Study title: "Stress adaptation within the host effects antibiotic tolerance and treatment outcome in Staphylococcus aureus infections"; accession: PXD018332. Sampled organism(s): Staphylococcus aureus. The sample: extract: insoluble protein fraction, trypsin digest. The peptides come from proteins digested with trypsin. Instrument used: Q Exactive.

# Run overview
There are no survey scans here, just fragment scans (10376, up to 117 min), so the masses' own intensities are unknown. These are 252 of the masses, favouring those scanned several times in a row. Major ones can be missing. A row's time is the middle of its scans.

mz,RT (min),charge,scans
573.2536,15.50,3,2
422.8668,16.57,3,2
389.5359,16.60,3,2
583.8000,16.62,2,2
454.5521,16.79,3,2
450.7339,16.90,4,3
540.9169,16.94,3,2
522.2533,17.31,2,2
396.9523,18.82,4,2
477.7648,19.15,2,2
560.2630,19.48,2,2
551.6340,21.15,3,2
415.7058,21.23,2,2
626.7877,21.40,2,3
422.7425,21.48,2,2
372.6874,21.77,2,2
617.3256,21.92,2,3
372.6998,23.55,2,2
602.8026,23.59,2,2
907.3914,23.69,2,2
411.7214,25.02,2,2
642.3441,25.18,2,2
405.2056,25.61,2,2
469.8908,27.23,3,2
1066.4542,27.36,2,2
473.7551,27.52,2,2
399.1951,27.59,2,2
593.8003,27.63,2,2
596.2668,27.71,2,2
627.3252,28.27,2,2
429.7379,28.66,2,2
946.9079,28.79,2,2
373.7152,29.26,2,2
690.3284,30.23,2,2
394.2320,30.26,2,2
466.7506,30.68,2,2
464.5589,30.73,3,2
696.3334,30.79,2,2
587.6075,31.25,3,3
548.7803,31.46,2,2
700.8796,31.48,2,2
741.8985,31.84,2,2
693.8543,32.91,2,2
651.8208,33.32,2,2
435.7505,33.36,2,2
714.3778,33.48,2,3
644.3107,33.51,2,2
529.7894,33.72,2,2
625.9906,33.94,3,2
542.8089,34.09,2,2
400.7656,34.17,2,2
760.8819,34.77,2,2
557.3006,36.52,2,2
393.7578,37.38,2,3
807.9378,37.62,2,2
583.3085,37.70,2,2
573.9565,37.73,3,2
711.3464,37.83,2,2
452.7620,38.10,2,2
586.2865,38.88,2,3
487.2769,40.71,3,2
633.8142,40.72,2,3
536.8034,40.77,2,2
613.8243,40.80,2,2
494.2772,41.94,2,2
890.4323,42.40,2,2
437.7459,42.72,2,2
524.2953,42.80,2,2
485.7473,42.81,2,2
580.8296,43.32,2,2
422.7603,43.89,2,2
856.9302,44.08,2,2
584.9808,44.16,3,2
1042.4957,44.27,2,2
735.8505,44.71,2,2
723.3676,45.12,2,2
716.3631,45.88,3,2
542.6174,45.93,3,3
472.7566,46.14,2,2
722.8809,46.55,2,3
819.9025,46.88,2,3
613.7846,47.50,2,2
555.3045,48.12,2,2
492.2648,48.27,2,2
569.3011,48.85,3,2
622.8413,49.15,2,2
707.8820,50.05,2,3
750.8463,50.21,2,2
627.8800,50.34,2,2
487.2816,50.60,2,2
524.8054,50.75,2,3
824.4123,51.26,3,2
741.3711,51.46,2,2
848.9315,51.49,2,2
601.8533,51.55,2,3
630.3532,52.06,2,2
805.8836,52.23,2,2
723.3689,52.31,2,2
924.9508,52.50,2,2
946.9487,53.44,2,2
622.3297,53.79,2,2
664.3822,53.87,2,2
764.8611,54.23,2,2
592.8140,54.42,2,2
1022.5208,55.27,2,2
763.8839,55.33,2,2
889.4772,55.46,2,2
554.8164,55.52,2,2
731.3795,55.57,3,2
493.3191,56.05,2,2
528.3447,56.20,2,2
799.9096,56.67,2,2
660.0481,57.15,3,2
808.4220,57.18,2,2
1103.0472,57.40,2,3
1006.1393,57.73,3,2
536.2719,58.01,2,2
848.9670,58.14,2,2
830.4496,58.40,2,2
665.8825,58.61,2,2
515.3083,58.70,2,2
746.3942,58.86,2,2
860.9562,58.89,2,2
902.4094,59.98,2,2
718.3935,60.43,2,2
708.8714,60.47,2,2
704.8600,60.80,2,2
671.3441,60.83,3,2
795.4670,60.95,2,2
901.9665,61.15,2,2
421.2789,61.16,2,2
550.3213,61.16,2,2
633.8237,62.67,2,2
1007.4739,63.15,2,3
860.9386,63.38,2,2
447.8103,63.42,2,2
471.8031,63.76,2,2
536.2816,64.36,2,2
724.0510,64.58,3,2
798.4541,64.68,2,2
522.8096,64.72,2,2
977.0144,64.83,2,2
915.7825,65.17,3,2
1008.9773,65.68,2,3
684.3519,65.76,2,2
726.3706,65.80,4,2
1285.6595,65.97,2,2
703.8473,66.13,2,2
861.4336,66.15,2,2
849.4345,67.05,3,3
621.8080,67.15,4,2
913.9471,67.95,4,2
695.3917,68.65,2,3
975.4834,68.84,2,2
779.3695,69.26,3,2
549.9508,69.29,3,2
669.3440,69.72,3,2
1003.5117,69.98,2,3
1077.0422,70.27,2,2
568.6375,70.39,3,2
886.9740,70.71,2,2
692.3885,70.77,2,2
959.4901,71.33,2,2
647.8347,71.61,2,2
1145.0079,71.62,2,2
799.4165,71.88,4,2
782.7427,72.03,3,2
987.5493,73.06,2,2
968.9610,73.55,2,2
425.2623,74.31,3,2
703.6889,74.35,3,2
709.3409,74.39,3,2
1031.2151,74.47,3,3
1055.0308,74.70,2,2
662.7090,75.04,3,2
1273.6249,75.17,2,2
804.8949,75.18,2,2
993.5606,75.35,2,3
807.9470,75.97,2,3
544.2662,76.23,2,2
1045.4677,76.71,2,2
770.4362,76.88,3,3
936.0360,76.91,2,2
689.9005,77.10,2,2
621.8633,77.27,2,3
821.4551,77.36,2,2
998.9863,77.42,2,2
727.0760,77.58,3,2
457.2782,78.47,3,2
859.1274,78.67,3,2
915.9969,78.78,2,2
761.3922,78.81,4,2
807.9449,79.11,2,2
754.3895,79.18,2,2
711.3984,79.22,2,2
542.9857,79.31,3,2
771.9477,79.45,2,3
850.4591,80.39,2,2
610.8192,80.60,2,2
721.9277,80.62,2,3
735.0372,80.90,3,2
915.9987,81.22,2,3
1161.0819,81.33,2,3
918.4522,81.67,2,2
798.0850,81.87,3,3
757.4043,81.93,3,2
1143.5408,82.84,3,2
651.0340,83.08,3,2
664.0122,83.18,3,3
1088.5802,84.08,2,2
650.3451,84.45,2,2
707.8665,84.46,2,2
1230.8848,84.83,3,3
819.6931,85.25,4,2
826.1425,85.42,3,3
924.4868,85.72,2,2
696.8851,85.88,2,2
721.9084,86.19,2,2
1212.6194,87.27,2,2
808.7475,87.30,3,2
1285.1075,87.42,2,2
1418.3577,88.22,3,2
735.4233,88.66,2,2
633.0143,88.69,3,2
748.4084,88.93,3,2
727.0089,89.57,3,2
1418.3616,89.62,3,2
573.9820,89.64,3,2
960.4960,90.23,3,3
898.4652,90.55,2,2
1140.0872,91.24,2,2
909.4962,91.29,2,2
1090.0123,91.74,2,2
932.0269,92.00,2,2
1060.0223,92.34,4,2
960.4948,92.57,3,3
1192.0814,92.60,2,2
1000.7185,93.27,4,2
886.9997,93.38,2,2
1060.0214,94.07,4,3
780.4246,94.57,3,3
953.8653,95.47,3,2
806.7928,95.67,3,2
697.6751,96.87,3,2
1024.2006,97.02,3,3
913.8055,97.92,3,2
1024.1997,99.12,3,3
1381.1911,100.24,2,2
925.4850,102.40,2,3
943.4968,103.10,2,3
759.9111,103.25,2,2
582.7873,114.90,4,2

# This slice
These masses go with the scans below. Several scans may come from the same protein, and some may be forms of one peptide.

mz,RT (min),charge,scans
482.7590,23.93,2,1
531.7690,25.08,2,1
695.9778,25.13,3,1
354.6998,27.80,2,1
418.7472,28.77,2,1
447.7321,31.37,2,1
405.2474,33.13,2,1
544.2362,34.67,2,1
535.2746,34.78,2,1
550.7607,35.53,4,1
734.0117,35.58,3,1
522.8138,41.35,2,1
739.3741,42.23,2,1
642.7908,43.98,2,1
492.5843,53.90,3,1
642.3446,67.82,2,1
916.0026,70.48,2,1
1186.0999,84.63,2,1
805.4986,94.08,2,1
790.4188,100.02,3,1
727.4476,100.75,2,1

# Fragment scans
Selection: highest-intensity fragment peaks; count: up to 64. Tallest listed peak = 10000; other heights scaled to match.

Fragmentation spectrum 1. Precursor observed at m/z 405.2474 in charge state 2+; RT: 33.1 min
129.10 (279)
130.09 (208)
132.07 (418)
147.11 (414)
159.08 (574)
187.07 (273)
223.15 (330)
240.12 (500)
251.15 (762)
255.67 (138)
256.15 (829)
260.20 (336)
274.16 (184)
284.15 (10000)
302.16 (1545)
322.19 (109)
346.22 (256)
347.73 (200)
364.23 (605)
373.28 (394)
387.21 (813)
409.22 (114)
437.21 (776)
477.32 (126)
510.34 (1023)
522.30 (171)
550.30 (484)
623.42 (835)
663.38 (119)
Assigned peaks:
y1-H2O+ 129.10
y1-NH3+ 130.09
y1+ 147.11
a2+ 159.08
b2+ 187.07
y4++ 255.67
y2+ 260.20
AIH internal 322.19
y6++ 347.73
IHI internal 364.23
y3+ 373.28
a4+ 409.22
b4+ 437.21
IHIL internal 477.32
y4+ 510.34
a5+ 522.30
b5+ 550.30
y5+ 623.42
b6+ 663.38
Interpretation: DAIHILK
Probability correct: 99%
Lower-ranked matches: n/a

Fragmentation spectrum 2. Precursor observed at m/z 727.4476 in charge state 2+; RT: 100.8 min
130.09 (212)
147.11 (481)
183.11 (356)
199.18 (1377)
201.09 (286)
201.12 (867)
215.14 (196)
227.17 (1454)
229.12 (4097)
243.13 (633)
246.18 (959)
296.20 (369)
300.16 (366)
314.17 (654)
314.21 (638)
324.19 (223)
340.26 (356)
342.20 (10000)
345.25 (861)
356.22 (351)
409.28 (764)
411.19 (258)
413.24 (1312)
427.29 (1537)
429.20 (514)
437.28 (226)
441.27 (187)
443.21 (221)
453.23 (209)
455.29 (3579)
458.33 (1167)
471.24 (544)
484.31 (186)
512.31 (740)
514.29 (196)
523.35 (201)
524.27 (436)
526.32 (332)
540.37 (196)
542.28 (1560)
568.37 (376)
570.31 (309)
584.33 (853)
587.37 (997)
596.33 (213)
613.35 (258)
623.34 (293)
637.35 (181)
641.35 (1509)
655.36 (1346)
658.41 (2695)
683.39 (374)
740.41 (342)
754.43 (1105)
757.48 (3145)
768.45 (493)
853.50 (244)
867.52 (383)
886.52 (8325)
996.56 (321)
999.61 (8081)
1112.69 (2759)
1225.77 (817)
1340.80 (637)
Assigned peaks:
y1-NH3+ 130.09
y1+ 147.11
LL-CO internal 199.18
AE internal 201.09
a2+ 201.12
IE-CO internal 215.14
LL internal 227.17
b2+ 229.12
IE internal 243.13
y2+ 246.18
EVA internal 300.16
AEL internal 314.17
a3+ 314.21
b3-H2O+ 324.19
LLI internal 340.26
b3+ 342.20
y3+ 345.25
LIE internal 356.22
IEVA internal 413.24
a4+ 427.29
EVAE internal 429.20
b4-H2O+ 437.28
ELVV internal 441.27
b4+ 455.29
y4+ 458.33
a5+ 540.37
b5+ 568.37
y5+ 587.37
y6+ 658.41
y7+ 757.48
b8+ 867.52
y8+ 886.52
b9+ 996.56
y9+ 999.61
y10+ 1112.69
y11+ 1225.77
y12+ 1340.80
Interpretation: IDLLIEVAELVVK
Probability correct: 99%
Lower-ranked matches: n/a

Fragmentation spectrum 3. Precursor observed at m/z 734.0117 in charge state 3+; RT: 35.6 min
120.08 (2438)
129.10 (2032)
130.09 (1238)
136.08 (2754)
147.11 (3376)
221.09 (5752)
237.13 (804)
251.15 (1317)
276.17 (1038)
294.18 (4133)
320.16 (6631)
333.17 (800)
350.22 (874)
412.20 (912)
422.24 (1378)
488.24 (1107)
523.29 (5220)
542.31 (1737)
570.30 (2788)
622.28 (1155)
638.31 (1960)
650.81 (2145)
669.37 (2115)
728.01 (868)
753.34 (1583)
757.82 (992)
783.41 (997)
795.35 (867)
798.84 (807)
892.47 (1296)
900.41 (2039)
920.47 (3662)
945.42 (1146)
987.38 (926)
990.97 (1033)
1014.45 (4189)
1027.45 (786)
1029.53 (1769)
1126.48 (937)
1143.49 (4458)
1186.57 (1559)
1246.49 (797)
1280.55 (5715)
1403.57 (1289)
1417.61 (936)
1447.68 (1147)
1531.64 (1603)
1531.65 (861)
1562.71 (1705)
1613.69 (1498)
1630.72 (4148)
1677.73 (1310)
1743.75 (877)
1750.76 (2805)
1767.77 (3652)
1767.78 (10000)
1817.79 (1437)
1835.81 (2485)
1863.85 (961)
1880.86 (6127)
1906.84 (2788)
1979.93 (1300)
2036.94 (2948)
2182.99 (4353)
Assigned peaks:
immonium F 120.08
y1-H2O+ 129.10
y1-NH3+ 130.09
immonium Y 136.08
y1+ 147.11
b2+ 221.09
HV internal 237.13
IH internal 251.15
y2-H2O+ 276.17
y2+ 294.18
b3+ 320.16
VIH internal 350.22
y4+ 422.24
HVNH internal 488.24
y5+ 523.29
a5+ 542.31
b5+ 570.30
y6+ 638.31
b11++ 650.81
b6+ 669.37
parent-H2O+++ 728.01
y7+ 753.34
y13-NH3++ 757.82
b7+ 783.41
a8+ 892.47
y8+ 900.41
b8+ 920.47
b17-NH3++ 945.42
y9+ 1014.45
b18++ 1027.45
y10+ 1143.49
b10+ 1186.57
y11+ 1280.55
y12+ 1417.61
b12+ 1447.68
y13+ 1531.65
b13+ 1562.71
y14-NH3+ 1613.69
y14+ 1630.72
b14+ 1677.73
y15-NH3+ 1750.76
y15+ 1767.78
b16-H2O+ 1817.79
b16+ 1835.81
y16-NH3+ 1863.85
y16+ 1880.86
b17+ 1906.84
y17+ 1979.93
y18+ 2036.94
Interpretation: YGVIHVNHHENFDDTGAFK
Probability correct: 99%
Lower-ranked matches: n/a

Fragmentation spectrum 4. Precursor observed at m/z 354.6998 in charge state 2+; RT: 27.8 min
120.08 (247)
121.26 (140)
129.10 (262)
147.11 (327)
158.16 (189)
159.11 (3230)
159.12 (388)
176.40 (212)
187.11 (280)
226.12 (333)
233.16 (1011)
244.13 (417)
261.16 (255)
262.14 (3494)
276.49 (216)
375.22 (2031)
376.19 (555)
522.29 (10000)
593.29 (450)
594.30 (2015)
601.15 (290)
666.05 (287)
Assigned peaks: no assignments
Interpretation: unassigned

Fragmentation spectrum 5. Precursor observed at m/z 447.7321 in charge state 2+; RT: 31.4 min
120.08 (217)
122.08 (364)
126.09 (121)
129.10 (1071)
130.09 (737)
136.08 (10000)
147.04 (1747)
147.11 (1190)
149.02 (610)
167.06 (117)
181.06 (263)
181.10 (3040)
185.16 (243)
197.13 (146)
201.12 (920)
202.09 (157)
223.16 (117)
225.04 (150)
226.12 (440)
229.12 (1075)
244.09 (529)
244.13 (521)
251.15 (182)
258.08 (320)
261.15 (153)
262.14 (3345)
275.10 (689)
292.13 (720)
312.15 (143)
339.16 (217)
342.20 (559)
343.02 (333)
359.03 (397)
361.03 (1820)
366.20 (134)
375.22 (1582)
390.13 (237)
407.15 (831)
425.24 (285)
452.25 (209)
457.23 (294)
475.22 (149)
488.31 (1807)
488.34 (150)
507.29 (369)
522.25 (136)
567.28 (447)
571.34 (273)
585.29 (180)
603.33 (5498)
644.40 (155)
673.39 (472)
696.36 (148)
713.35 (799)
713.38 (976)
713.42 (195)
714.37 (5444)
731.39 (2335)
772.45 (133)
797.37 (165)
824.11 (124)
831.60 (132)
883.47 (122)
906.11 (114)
Assigned peaks:
y1-H2O+ 129.10
y1-NH3+ 130.09
immonium Y 136.08
y1+ 147.11
DL-CO internal 201.12
DL internal 229.12
QD internal 244.09
y2-H2O+ 244.13
y2+ 262.14
b2-NH3+ 275.10
b2+ 292.13
DLL internal 342.20
y6++ 366.20
y3+ 375.22
b3-NH3+ 390.13
b3+ 407.15
DLLD internal 457.23
y4+ 488.31
y5+ 603.33
y6-H2O+ 713.38
y6-NH3+ 714.37
y6+ 731.39
Interpretation: YQDLLDK
Probability correct: 99%
Lower-ranked matches: n/a

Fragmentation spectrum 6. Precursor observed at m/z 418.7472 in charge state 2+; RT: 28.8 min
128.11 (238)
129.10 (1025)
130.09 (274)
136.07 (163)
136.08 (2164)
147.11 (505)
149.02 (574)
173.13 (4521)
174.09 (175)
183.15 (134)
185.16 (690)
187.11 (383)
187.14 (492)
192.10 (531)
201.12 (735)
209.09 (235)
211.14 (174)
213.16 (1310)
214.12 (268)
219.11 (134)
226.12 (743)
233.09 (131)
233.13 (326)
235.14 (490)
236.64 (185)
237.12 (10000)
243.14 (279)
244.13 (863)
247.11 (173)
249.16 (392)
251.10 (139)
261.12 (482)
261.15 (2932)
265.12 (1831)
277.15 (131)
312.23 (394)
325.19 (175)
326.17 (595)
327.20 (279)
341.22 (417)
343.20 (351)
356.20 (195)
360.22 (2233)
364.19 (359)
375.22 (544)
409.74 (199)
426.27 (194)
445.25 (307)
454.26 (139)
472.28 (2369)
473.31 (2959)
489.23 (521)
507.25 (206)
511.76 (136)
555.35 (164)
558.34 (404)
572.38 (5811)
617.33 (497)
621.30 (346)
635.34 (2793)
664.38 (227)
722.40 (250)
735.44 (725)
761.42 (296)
Assigned peaks:
y1-H2O+ 129.10
y1-NH3+ 130.09
immonium Y 136.08
y1+ 147.11
VL-CO internal 185.16
VL internal 213.16
VN internal 214.12
a2+ 237.12
y2-H2O+ 243.14
y2-NH3+ 244.13
b2-H2O+ 247.11
y2+ 261.15
b2+ 265.12
VLV internal 312.23
LVN internal 327.20
y3-NH3+ 343.20
y3+ 360.22
b3+ 364.19
parent-H2O++ 409.74
VLVN internal 426.27
y4+ 473.31
y5-NH3+ 555.35
y5+ 572.38
y6+ 735.44
Interpretation: TYVLVNK
Probability correct: 99%
Lower-ranked matches: n/a

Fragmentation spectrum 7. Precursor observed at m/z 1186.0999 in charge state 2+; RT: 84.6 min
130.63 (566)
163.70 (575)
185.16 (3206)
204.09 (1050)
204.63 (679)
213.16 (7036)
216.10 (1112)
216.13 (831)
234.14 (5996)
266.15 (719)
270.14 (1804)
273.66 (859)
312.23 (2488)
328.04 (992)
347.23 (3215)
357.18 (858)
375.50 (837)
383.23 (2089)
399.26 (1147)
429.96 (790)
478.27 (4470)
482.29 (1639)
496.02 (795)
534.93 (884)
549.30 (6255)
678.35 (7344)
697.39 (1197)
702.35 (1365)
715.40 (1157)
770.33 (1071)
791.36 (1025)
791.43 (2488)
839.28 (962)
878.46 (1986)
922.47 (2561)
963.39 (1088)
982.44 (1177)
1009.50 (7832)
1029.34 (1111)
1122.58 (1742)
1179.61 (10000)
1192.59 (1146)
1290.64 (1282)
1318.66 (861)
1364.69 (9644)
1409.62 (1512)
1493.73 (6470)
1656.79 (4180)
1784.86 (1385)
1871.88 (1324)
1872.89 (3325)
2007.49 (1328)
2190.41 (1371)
Assigned peaks:
a2+ 185.16
b2+ 213.16
SQ internal 216.10
y2-H2O+ 216.13
y2+ 234.14
b3+ 312.23
y3+ 347.23
b4+ 399.26
y4+ 478.27
b5-H2O+ 482.29
y5+ 549.30
y6+ 678.35
b7-H2O+ 697.39
b7+ 715.40
y7+ 791.43
b8+ 878.46
y8+ 922.47
y9+ 1009.50
y10+ 1122.58
y11+ 1179.61
b11+ 1192.59
y12-NH3+ 1290.64
y13+ 1364.69
y14+ 1493.73
y15+ 1656.79
y16+ 1784.86
y17+ 1871.88
Interpretation: LVVSTSQYEGQGLSMIEAMISK
Probability correct: 99%
Lower-ranked matches: n/a

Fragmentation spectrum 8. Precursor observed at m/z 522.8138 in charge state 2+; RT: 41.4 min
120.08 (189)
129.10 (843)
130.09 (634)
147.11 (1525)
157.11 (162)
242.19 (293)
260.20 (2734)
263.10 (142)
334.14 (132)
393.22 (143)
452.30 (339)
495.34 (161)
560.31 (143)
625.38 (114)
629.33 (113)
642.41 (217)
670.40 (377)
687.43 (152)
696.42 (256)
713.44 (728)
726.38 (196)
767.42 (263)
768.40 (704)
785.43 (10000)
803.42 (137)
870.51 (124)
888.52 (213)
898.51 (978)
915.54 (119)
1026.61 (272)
Assigned peaks:
immonium F 120.08
y1-H2O+ 129.10
y1-NH3+ 130.09
y1+ 147.11
y2-H2O+ 242.19
y2+ 260.20
FD internal 263.10
AFD internal 334.14
b7++ 393.22
b4+ 452.30
PVVAFD internal 629.33
a6+ 642.41
b6+ 670.40
b7-H2O+ 767.42
b7-NH3+ 768.40
b7+ 785.43
y8-H2O+ 870.51
y8+ 888.52
b8+ 898.51
Interpretation: RPVVAFDIK
Probability correct: 99%
Lower-ranked matches: n/a

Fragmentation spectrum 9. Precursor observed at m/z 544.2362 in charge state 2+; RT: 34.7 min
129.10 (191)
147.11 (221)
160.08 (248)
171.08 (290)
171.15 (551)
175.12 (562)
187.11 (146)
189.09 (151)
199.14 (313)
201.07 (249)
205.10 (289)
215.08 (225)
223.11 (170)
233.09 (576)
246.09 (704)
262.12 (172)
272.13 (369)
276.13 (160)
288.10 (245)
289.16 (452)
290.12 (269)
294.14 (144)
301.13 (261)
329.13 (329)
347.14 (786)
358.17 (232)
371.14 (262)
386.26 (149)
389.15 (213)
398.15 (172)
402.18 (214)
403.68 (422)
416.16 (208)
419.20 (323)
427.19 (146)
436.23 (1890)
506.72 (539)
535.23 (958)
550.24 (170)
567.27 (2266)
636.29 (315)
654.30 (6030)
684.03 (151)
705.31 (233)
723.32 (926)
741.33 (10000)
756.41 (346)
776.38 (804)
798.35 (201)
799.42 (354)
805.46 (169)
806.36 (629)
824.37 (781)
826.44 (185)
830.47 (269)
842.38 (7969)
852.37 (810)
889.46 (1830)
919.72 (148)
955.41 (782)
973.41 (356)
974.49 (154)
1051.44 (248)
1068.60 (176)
Assigned peaks:
TS-H2O internal 171.08
y1+ 175.12
TS internal 189.09
MT-CO internal 205.10
MT-H2O internal 215.08
MT internal 233.09
b3+ 246.09
FN internal 262.12
y2-NH3+ 272.13
y2+ 289.16
GMT internal 290.12
b4-H2O+ 329.13
b4+ 347.14
b5-H2O+ 416.16
y3-NH3+ 419.20
y3+ 436.23
y9-H2O++ 506.72
parent-H2O++ 535.23
y4-NH3+ 550.24
y4+ 567.27
y5-H2O+ 636.29
y5+ 654.30
y6-H2O+ 723.32
y6+ 741.33
y7-H2O+ 824.37
y7+ 842.38
y8-H2O+ 955.41
y8+ 973.41
Interpretation: GGMTSSMFNR
Probability correct: 99%
Lower-ranked matches: n/a

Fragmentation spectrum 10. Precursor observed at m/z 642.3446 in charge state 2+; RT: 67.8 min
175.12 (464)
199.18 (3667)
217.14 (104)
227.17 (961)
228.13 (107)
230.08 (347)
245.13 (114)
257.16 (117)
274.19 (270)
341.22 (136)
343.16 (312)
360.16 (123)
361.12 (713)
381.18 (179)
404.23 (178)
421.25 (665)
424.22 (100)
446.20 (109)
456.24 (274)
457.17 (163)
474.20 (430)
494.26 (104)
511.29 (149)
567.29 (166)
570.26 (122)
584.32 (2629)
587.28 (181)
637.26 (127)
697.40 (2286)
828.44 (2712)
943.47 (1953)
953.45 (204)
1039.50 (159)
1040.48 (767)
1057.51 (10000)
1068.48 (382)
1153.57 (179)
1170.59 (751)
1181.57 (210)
Assigned peaks:
y1+ 175.12
a2+ 199.18
MI-CO internal 217.14
b2+ 227.17
IN internal 228.13
ND internal 230.08
MI internal 245.13
y2-NH3+ 257.16
y2+ 274.19
b3+ 341.22
IND internal 343.16
DMI internal 360.16
NDM internal 361.12
y3-NH3+ 404.23
y3+ 421.25
IYF internal 424.22
b4+ 456.24
INDM internal 474.20
y4-NH3+ 567.29
b5-NH3+ 570.26
y4+ 584.32
b5+ 587.28
y5+ 697.40
y6+ 828.44
y7+ 943.47
y8-H2O+ 1039.50
y8-NH3+ 1040.48
y8+ 1057.51
y9-NH3+ 1153.57
y9+ 1170.59
Interpretation: LINDMIYFVR
Probability correct: 99%
Lower-ranked matches: n/a

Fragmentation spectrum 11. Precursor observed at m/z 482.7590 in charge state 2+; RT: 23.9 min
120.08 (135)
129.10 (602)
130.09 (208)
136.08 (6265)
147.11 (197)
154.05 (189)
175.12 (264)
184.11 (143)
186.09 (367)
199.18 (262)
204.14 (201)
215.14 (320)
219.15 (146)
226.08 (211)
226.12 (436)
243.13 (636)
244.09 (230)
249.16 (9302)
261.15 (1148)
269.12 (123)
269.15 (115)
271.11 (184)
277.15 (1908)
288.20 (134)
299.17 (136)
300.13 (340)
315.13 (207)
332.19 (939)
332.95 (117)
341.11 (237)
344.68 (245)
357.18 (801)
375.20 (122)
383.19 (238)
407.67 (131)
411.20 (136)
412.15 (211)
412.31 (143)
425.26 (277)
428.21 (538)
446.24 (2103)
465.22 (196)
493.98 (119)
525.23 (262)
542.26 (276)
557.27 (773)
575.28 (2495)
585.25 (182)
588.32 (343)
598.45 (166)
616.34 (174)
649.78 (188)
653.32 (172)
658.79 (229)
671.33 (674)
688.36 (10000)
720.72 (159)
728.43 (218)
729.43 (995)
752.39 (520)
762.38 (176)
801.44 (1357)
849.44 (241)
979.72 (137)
Assigned peaks:
y1-H2O+ 129.10
y1-NH3+ 130.09
immonium Y 136.08
y1+ 147.11
NA internal 186.09
IE-CO internal 215.14
EN-H2O internal 226.08
IE internal 243.13
EN internal 244.09
a2+ 249.16
y2+ 261.15
b2+ 277.15
NAN internal 300.13
ENA internal 315.13
y3+ 332.19
y6++ 344.68
IEN internal 357.18
IENA internal 428.21
y4+ 446.24
y5-H2O+ 557.27
y5+ 575.28
y6-NH3+ 671.33
y6+ 688.36
y7+ 801.44
Interpretation: YIIENANK
Probability correct: 99%
Lower-ranked matches: n/a

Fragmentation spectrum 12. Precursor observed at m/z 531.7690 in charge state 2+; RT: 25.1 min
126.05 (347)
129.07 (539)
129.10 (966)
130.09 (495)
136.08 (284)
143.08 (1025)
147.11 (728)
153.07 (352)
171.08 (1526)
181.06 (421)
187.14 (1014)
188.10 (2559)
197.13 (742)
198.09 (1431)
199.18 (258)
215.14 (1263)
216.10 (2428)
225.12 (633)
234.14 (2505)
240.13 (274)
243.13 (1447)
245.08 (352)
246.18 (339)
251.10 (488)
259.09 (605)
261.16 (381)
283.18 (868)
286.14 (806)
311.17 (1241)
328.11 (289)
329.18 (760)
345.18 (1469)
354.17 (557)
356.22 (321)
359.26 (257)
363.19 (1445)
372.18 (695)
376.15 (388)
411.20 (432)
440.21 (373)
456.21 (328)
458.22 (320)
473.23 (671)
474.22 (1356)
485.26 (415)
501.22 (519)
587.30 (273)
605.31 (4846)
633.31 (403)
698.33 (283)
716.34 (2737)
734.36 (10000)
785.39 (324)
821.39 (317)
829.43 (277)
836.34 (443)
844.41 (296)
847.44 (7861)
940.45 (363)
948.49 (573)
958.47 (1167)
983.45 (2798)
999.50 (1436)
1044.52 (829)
Assigned peaks:
y1-H2O+ 129.10
y1-NH3+ 130.09
y1+ 147.11
TI-CO internal 187.14
a2+ 188.10
TI-H2O internal 197.13
b2-H2O+ 198.09
TI internal 215.14
b2+ 216.10
IE-H2O internal 225.12
y2+ 234.14
IE internal 243.13
EE internal 259.09
b3-H2O+ 311.17
b3+ 329.18
y3-H2O+ 345.18
EIE-H2O internal 354.17
IEI internal 356.22
y3+ 363.19
EIE internal 372.18
b4-H2O+ 440.21
b4+ 458.22
y4-H2O+ 474.22
IEIE internal 485.26
EIEE internal 501.22
y5-H2O+ 587.30
y5+ 605.31
y6-H2O+ 716.34
y6+ 734.36
y7-H2O+ 829.43
y7+ 847.44
y8+ 948.49
Interpretation: NTIEIEESK
Probability correct: 99%
Lower-ranked matches: n/a

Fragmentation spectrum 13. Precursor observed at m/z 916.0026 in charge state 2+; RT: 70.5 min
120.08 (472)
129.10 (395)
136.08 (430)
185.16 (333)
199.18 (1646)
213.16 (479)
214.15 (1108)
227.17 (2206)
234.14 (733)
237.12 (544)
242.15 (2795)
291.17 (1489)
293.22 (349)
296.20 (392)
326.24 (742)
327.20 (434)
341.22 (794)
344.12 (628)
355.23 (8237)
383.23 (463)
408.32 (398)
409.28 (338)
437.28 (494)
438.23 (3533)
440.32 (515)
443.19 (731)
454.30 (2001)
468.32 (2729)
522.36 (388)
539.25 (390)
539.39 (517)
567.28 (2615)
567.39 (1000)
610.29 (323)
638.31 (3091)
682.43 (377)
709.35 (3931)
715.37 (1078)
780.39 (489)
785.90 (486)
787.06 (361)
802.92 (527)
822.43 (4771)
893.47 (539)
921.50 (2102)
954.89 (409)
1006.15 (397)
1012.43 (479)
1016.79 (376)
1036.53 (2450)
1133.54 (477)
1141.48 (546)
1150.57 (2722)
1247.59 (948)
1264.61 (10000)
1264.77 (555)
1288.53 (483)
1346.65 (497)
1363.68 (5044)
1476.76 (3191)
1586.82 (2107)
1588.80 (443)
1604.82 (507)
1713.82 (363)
Assigned peaks:
immonium F 120.08
y1-H2O+ 129.10
LV-CO internal 185.16
a2+ 199.18
LV internal 213.16
LQ-CO internal 214.15
b2+ 227.17
y2+ 234.14
LQ internal 242.15
y3+ 291.17
LVN internal 327.20
QLV internal 341.22
NND internal 344.12
b3+ 355.23
y4+ 438.23
a4+ 440.32
VNND internal 443.19
LQLV internal 454.30
b4+ 468.32
a5+ 539.39
y5+ 567.28
b5+ 567.39
y6+ 638.31
y7+ 709.35
y15++ 802.92
y8+ 822.43
b8-NH3+ 893.47
y9+ 921.50
y10+ 1036.53
y11-NH3+ 1133.54
y11+ 1150.57
y12-NH3+ 1247.59
y12+ 1264.61
y13-NH3+ 1346.65
y13+ 1363.68
y14+ 1476.76
y15-H2O+ 1586.82
y15+ 1604.82
Interpretation: ILQLVNNDVLAAEFGSK
Probability correct: 99%
Lower-ranked matches: n/a

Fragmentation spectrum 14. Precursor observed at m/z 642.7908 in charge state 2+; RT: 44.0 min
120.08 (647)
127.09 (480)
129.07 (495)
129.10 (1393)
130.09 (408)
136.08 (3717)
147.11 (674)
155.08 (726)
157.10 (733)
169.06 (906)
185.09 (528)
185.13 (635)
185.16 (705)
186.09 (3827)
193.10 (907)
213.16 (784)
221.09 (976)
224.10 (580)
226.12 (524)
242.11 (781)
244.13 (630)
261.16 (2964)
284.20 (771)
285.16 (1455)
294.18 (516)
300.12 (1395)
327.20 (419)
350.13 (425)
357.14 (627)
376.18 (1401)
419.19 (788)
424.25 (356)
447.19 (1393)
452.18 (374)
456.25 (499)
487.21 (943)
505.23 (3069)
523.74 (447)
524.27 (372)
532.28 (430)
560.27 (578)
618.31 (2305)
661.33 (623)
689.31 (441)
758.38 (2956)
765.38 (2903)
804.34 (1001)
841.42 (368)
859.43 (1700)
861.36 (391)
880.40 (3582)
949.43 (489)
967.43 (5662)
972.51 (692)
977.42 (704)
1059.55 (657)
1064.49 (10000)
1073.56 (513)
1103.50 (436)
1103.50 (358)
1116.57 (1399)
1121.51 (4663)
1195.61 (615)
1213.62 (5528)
Assigned peaks:
immonium F 120.08
GP-CO internal 127.09
y1-H2O+ 129.10
y1-NH3+ 130.09
immonium Y 136.08
y1+ 147.11
GP internal 155.08
PS-CO internal 157.10
PS internal 185.09
a2+ 193.10
b2+ 221.09
GPS-H2O internal 224.10
GPS internal 242.11
y2-NH3+ 244.13
y2+ 261.16
PSD internal 300.12
SDF internal 350.13
GPSD internal 357.14
y3+ 376.18
PSDF internal 447.19
y4-H2O+ 487.21
y4+ 505.23
y9-H2O++ 523.74
PSDFI internal 560.27
y5+ 618.31
PSDFIE internal 689.31
y6+ 765.38
y7+ 880.40
y8-H2O+ 949.43
y8+ 967.43
y9+ 1064.49
y10-H2O+ 1103.50
y10+ 1121.51
Interpretation: YGPSDFIEDNK
Probability correct: 99%
Lower-ranked matches: n/a

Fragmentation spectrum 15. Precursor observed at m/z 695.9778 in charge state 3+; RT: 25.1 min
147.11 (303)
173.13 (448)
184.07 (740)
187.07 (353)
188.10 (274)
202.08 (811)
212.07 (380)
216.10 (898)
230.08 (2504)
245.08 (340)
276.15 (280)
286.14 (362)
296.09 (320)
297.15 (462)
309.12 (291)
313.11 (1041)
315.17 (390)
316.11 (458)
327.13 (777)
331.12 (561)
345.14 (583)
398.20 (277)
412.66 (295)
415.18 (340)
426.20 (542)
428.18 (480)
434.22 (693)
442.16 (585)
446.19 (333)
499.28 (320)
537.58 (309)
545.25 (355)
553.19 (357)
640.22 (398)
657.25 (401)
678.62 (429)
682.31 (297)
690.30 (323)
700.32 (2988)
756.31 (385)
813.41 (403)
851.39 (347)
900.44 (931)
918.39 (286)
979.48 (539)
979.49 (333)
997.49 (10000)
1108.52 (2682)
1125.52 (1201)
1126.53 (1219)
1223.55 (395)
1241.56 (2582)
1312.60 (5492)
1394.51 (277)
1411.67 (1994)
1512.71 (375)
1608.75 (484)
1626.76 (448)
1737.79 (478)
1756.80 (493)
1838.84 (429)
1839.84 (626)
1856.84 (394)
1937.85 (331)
Assigned peaks:
y1+ 147.11
AD internal 187.07
NT-CO internal 188.10
a2+ 202.08
b2-H2O+ 212.07
NT internal 216.10
b2+ 230.08
DE internal 245.08
y2+ 276.15
VAD internal 286.14
NTV-H2O internal 297.15
b3-H2O+ 313.11
NTV internal 315.17
ADE internal 316.11
TEN-H2O internal 327.13
b3+ 331.12
TEN internal 345.14
y7-H2O++ 398.20
VADE internal 415.18
y4+ 434.22
b4-H2O+ 442.16
TENT internal 446.19
y5-H2O+ 545.25
b6-H2O+ 657.25
y6-H2O+ 682.31
parent-NH3+++ 690.30
y6+ 700.32
b7-H2O+ 756.31
y7+ 813.41
y8+ 900.44
y9-H2O+ 979.49
y9+ 997.49
y10-H2O+ 1108.52
y10+ 1126.53
y11-H2O+ 1223.55
y11+ 1241.56
y12+ 1312.60
y13+ 1411.67
y14+ 1512.71
y15-H2O+ 1608.75
y15+ 1626.76
y16-H2O+ 1737.79
y17-H2O+ 1838.84
y17-H2O+ isotope 1839.84
y17+ 1856.84
Interpretation: NDTENTVADEPSIHEGTEK
Probability correct: 99%
Lower-ranked matches: n/a

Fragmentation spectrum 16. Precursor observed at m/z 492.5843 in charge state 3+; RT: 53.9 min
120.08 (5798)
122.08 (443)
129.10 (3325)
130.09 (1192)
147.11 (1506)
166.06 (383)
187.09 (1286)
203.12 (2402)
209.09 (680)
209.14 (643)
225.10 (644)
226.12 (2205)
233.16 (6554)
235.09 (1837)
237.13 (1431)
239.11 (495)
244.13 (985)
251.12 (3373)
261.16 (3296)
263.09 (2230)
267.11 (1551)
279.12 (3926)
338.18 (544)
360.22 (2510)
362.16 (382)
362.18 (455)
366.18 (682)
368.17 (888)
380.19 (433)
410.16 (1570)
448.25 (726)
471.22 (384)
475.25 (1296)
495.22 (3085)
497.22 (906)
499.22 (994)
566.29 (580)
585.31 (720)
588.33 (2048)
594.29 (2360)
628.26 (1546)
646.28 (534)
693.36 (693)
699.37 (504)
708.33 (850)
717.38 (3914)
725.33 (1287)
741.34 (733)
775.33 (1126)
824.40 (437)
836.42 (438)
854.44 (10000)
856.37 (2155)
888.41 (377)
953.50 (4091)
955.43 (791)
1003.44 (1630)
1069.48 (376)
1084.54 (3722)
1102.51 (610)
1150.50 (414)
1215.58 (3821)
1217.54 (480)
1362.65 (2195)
Assigned peaks:
immonium F 120.08
y1-H2O+ 129.10
y1-NH3+ 130.09
y1+ 147.11
VH-CO internal 209.14
a2+ 233.16
MM-CO internal 235.09
VH internal 237.13
HE-CO internal 239.11
y2-NH3+ 244.13
FM-CO internal 251.12
b2+ 261.16
MM internal 263.09
HE internal 267.11
FM internal 279.12
y3+ 360.22
MMV internal 362.16
HEL-H2O internal 362.18
VHE internal 366.18
MVH internal 368.17
HEL internal 380.19
FMM internal 410.16
y4+ 475.25
HELD internal 495.22
MVHE internal 497.22
MMVH internal 499.22
y5+ 588.33
y6-H2O+ 699.37
y6+ 717.38
y7-H2O+ 836.42
y7+ 854.44
b7+ 888.41
y8+ 953.50
y9+ 1084.54
b10+ 1215.58
y11+ 1362.65
Interpretation: IFMMVHELDVNK
Probability correct: 99%
Lower-ranked matches: n/a

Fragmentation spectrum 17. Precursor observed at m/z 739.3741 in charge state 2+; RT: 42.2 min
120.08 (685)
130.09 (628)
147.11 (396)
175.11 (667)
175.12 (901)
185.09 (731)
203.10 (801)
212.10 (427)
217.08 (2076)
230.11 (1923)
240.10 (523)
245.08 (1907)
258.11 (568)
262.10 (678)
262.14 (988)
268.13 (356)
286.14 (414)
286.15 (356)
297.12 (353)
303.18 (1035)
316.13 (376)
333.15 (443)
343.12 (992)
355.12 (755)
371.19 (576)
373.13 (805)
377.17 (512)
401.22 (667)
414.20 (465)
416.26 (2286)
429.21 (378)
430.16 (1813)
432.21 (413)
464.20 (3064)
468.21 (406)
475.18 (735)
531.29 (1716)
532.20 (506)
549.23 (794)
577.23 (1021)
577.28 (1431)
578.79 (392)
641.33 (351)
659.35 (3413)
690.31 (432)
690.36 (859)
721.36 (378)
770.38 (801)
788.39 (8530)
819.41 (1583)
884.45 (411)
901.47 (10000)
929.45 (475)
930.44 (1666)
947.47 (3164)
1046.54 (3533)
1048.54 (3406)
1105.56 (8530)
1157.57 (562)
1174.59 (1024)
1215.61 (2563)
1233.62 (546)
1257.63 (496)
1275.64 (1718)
Assigned peaks:
y1-NH3+ 130.09
y1+ 147.11
a2+ 175.11
b2-H2O+ 185.09
b2+ 203.10
TQ-H2O internal 212.10
TQ internal 230.11
QE-H2O internal 240.10
QE internal 258.11
y2+ 262.14
b3-H2O+ 286.14
QEL internal 371.19
y3+ 377.17
b4-H2O+ 414.20
b4+ 432.21
y4+ 464.20
y5+ 577.28
y10-H2O++ 578.79
y6+ 690.36
y7+ 819.41
y8-H2O+ 929.45
y8-NH3+ 930.44
y8+ 947.47
y9+ 1046.54
y10-NH3+ 1157.57
y10+ 1174.59
y11-H2O+ 1257.63
y11+ 1275.64
Interpretation: TTTQVQELISDDK
Probability correct: 99%
Lower-ranked matches: n/a
Further peaks fit a co-eluting peptide: DEQGFIEQDIQR, charge 2, m/z 739.35; its peaks: y1+ 175.12, b2+ 245.08, y2+ 303.18, b3+ 373.13, y3+ 416.26, b4+ 430.16, y4+ 531.29, b5+ 577.23, y5+ 659.35, b6+ 690.31, y6+ 788.39, y7+ 901.47, y8+ 1048.54, y9+ 1105.56, y10+ 1233.62

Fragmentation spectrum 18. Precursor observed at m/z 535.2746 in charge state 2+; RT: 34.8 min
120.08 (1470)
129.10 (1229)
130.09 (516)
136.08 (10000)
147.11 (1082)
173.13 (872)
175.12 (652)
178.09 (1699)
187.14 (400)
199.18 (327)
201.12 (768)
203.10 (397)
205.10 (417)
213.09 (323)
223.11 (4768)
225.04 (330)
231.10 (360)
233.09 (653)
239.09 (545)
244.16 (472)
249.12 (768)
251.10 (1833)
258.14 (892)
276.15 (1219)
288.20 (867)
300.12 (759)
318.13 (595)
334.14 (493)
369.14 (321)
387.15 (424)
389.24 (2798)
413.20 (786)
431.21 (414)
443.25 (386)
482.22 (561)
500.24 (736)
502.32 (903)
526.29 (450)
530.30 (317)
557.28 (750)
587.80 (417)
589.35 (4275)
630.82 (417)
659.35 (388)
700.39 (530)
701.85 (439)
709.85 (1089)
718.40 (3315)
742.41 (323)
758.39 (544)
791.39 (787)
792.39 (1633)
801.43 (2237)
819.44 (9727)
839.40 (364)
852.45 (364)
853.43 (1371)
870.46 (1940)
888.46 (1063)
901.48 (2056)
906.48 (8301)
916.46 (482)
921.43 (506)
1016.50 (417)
Assigned peaks:
y1-H2O+ 129.10
y1-NH3+ 130.09
immonium Y 136.08
y1+ 147.11
SI-CO internal 173.13
SI internal 201.12
TE-CO internal 203.10
TE-H2O internal 213.09
a2+ 223.11
TE internal 231.10
b2-H2O+ 233.09
b2+ 251.10
y2-H2O+ 258.14
y2+ 276.15
STE-H2O internal 300.12
STE internal 318.13
b3-H2O+ 334.14
y3+ 389.24
TESI internal 431.21
ESIL internal 443.25
y4+ 502.32
y5+ 589.35
y6-H2O+ 700.39
y6+ 718.40
y7-H2O+ 801.43
y7+ 819.44
y8-H2O+ 888.46
y8+ 906.48
Interpretation: YSTESILEK
Probability correct: 99%
Lower-ranked matches: n/a

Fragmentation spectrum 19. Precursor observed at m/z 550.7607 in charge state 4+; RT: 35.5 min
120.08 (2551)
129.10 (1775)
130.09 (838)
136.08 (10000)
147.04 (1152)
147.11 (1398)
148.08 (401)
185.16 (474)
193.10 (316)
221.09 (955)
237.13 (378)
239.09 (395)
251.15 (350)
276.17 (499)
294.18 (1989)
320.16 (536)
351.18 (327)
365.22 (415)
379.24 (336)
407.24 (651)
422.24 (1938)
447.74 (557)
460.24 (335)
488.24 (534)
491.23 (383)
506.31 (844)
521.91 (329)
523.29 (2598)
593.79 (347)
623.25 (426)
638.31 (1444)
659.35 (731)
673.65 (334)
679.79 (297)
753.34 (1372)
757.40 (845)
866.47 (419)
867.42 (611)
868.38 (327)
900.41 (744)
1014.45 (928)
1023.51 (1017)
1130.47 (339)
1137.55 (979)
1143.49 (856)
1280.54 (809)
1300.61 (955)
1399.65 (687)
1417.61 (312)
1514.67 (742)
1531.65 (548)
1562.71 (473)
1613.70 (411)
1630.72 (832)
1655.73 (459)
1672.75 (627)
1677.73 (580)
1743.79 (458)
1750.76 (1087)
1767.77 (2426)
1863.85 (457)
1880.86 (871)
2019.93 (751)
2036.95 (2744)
Same neutral mass as scan 3, in a different charge state and at about the same time. Recurring here: scan 3's y10+, y11+, y12+, y13+, y14+, y15+, y16+ and y18+.
Assigned peaks:
immonium F 120.08
y1-H2O+ 129.10
y1-NH3+ 130.09
immonium Y 136.08
y1+ 147.11
a2+ 193.10
b2+ 221.09
HV internal 237.13
IH internal 251.15
y2-H2O+ 276.17
y2+ 294.18
b3+ 320.16
HVN internal 351.18
y3+ 365.22
GVIH internal 407.24
y4+ 422.24
HVNH internal 488.24
y5+ 523.29
b10++ 593.79
y6+ 638.31
y7+ 753.34
y8+ 900.41
y9+ 1014.45
y10+ 1143.49
y11+ 1280.54
b11+ 1300.61
y12+ 1417.61
y13+ 1531.65
b13+ 1562.71
y14-NH3+ 1613.70
y14+ 1630.72
b14+ 1677.73
y15-NH3+ 1750.76
y15+ 1767.77
y16-NH3+ 1863.85
y16+ 1880.86
y18-NH3+ 2019.93
y18+ 2036.95
Interpretation: YGVIHVNHHENFDDTGAFK
Probability correct: 99%
Lower-ranked matches: n/a

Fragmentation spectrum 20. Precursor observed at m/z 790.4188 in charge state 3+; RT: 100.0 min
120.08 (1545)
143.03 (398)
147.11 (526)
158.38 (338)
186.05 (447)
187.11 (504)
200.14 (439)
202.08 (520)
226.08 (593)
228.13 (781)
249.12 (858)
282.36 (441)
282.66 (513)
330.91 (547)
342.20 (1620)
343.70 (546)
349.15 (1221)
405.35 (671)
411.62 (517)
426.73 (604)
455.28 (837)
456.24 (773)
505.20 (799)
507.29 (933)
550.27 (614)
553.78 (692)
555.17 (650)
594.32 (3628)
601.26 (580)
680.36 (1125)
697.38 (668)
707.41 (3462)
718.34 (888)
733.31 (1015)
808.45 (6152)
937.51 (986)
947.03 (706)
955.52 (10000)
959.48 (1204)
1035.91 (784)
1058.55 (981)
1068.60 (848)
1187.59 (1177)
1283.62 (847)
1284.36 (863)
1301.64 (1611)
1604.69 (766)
Assigned peaks:
immonium F 120.08
y1+ 147.11
LN-CO internal 200.14
SN internal 202.08
LN internal 228.13
FT internal 249.12
b3+ 342.20
SNF internal 349.15
b4+ 455.28
DILN internal 456.24
NQFD internal 505.20
y4+ 507.29
y5+ 594.32
b6-NH3+ 680.36
b6+ 697.38
y6+ 707.41
y7+ 808.45
y8-H2O+ 937.51
y8+ 955.52
b8+ 959.48
b9+ 1058.55
y9+ 1068.60
b10+ 1187.59
b11-H2O+ 1283.62
b11+ 1301.64
Interpretation: LDILNQFDVENIFTISNFVK
Probability correct: 99%
Lower-ranked matches: n/a

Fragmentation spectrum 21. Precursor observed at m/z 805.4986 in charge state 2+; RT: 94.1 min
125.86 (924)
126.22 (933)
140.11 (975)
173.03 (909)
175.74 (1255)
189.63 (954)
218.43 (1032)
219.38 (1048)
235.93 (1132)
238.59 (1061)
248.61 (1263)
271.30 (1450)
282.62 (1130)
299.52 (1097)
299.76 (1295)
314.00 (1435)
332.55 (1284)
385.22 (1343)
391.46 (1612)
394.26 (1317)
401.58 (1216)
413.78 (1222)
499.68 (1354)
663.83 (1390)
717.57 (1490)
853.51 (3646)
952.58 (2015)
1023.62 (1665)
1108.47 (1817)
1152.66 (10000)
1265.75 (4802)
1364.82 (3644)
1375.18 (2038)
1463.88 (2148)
Relative to scan 2, the neutral mass is about 156.10 Da heavier. Shifted by that mass: that scan's b2+ to 385.22 (b3+ here), b8+ to 1023.62 (b9+ here), b9+ to 1152.66 (b10+ here).
Assigned peaks:
b3+ 385.22
b7+ 853.51
b8+ 952.58
b9+ 1023.62
b10+ 1152.66
b11+ 1265.75
b12+ 1364.82
b13+ 1463.88
Interpretation: RIDLLIEVAELVVK
Probability correct: 99%
Lower-ranked matches: n/a

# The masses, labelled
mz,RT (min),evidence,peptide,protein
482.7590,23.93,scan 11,YIIENANK,Glycosyl transferase family 1 (A0AAU8WNK0)
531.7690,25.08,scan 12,NTIEIEESK,Glycosyl transferase family 1 (A0AAU8WNK0)
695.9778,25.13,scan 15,NDTENTVADEPSIHEGTEK,lyrA
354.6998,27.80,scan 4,unknown,-
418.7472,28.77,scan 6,TYVLVNK,Glycosyl transferase family 1 (A0AAU8WNK0)
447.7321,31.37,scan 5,YQDLLDK,recN
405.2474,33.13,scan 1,DAIHILK,recN
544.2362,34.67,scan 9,GGMTSSMFNR,Glycosyl transferase family 1 (A0AAU8WNK0)
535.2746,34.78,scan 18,YSTESILEK,Glycosyl transferase family 1 (A0AAU8WNK0)
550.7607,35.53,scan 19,YGVIHVNHHENFDDTGAFK,Glycosyl transferase family 1 (A0AAU8WNK0)
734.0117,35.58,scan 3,YGVIHVNHHENFDDTGAFK,Glycosyl transferase family 1 (A0AAU8WNK0)
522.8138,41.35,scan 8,RPVVAFDIK,Glycosyl transferase family 1 (A0AAU8WNK0)
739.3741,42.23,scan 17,TTTQVQELISDDK,recN
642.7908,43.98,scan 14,YGPSDFIEDNK,Glycosyl transferase family 1 (A0AAU8WNK0)
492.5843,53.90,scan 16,IFMMVHELDVNK,Glycosyl transferase family 1 (A0AAU8WNK0)
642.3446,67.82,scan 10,LINDMIYFVR,dnaX
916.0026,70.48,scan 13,ILQLVNNDVLAAEFGSK,Glycosyl transferase family 1 (A0AAU8WNK0)
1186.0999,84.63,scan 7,LVVSTSQYEGQGLSMIEAMISK,Glycosyl transferase family 1 (A0AAU8WNK0)
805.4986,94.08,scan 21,RIDLLIEVAELVVK,Glycosyl transferase family 1 (A0AAU8WNK0)
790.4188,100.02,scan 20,LDILNQFDVENIFTISNFVK,Glycosyl transferase family 1 (A0AAU8WNK0)
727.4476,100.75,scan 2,IDLLIEVAELVVK,Glycosyl transferase family 1 (A0AAU8WNK0)

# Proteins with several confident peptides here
- Scans 1, 5 and 17: 3 peptides of DNA repair protein RecN (recN, A0AAW4Y4T4). These scans cover residues 75-81, 155-161 and 515-527 of its 559 residues.
- Scans 2, 3, 6, 7, 8, 9, 11, 12, 13, 14, 16, 18, 19, 20 and 21: 14 peptides of Glycosyl transferase family 1 (CNH36_05185, A0AAU8WNK0). These scans cover residues 4-25, 98-106, 191-197, 245-263, 268-275, 288-307, 332-345, 395-436, 453-469 and 478-486 of its 493 residues.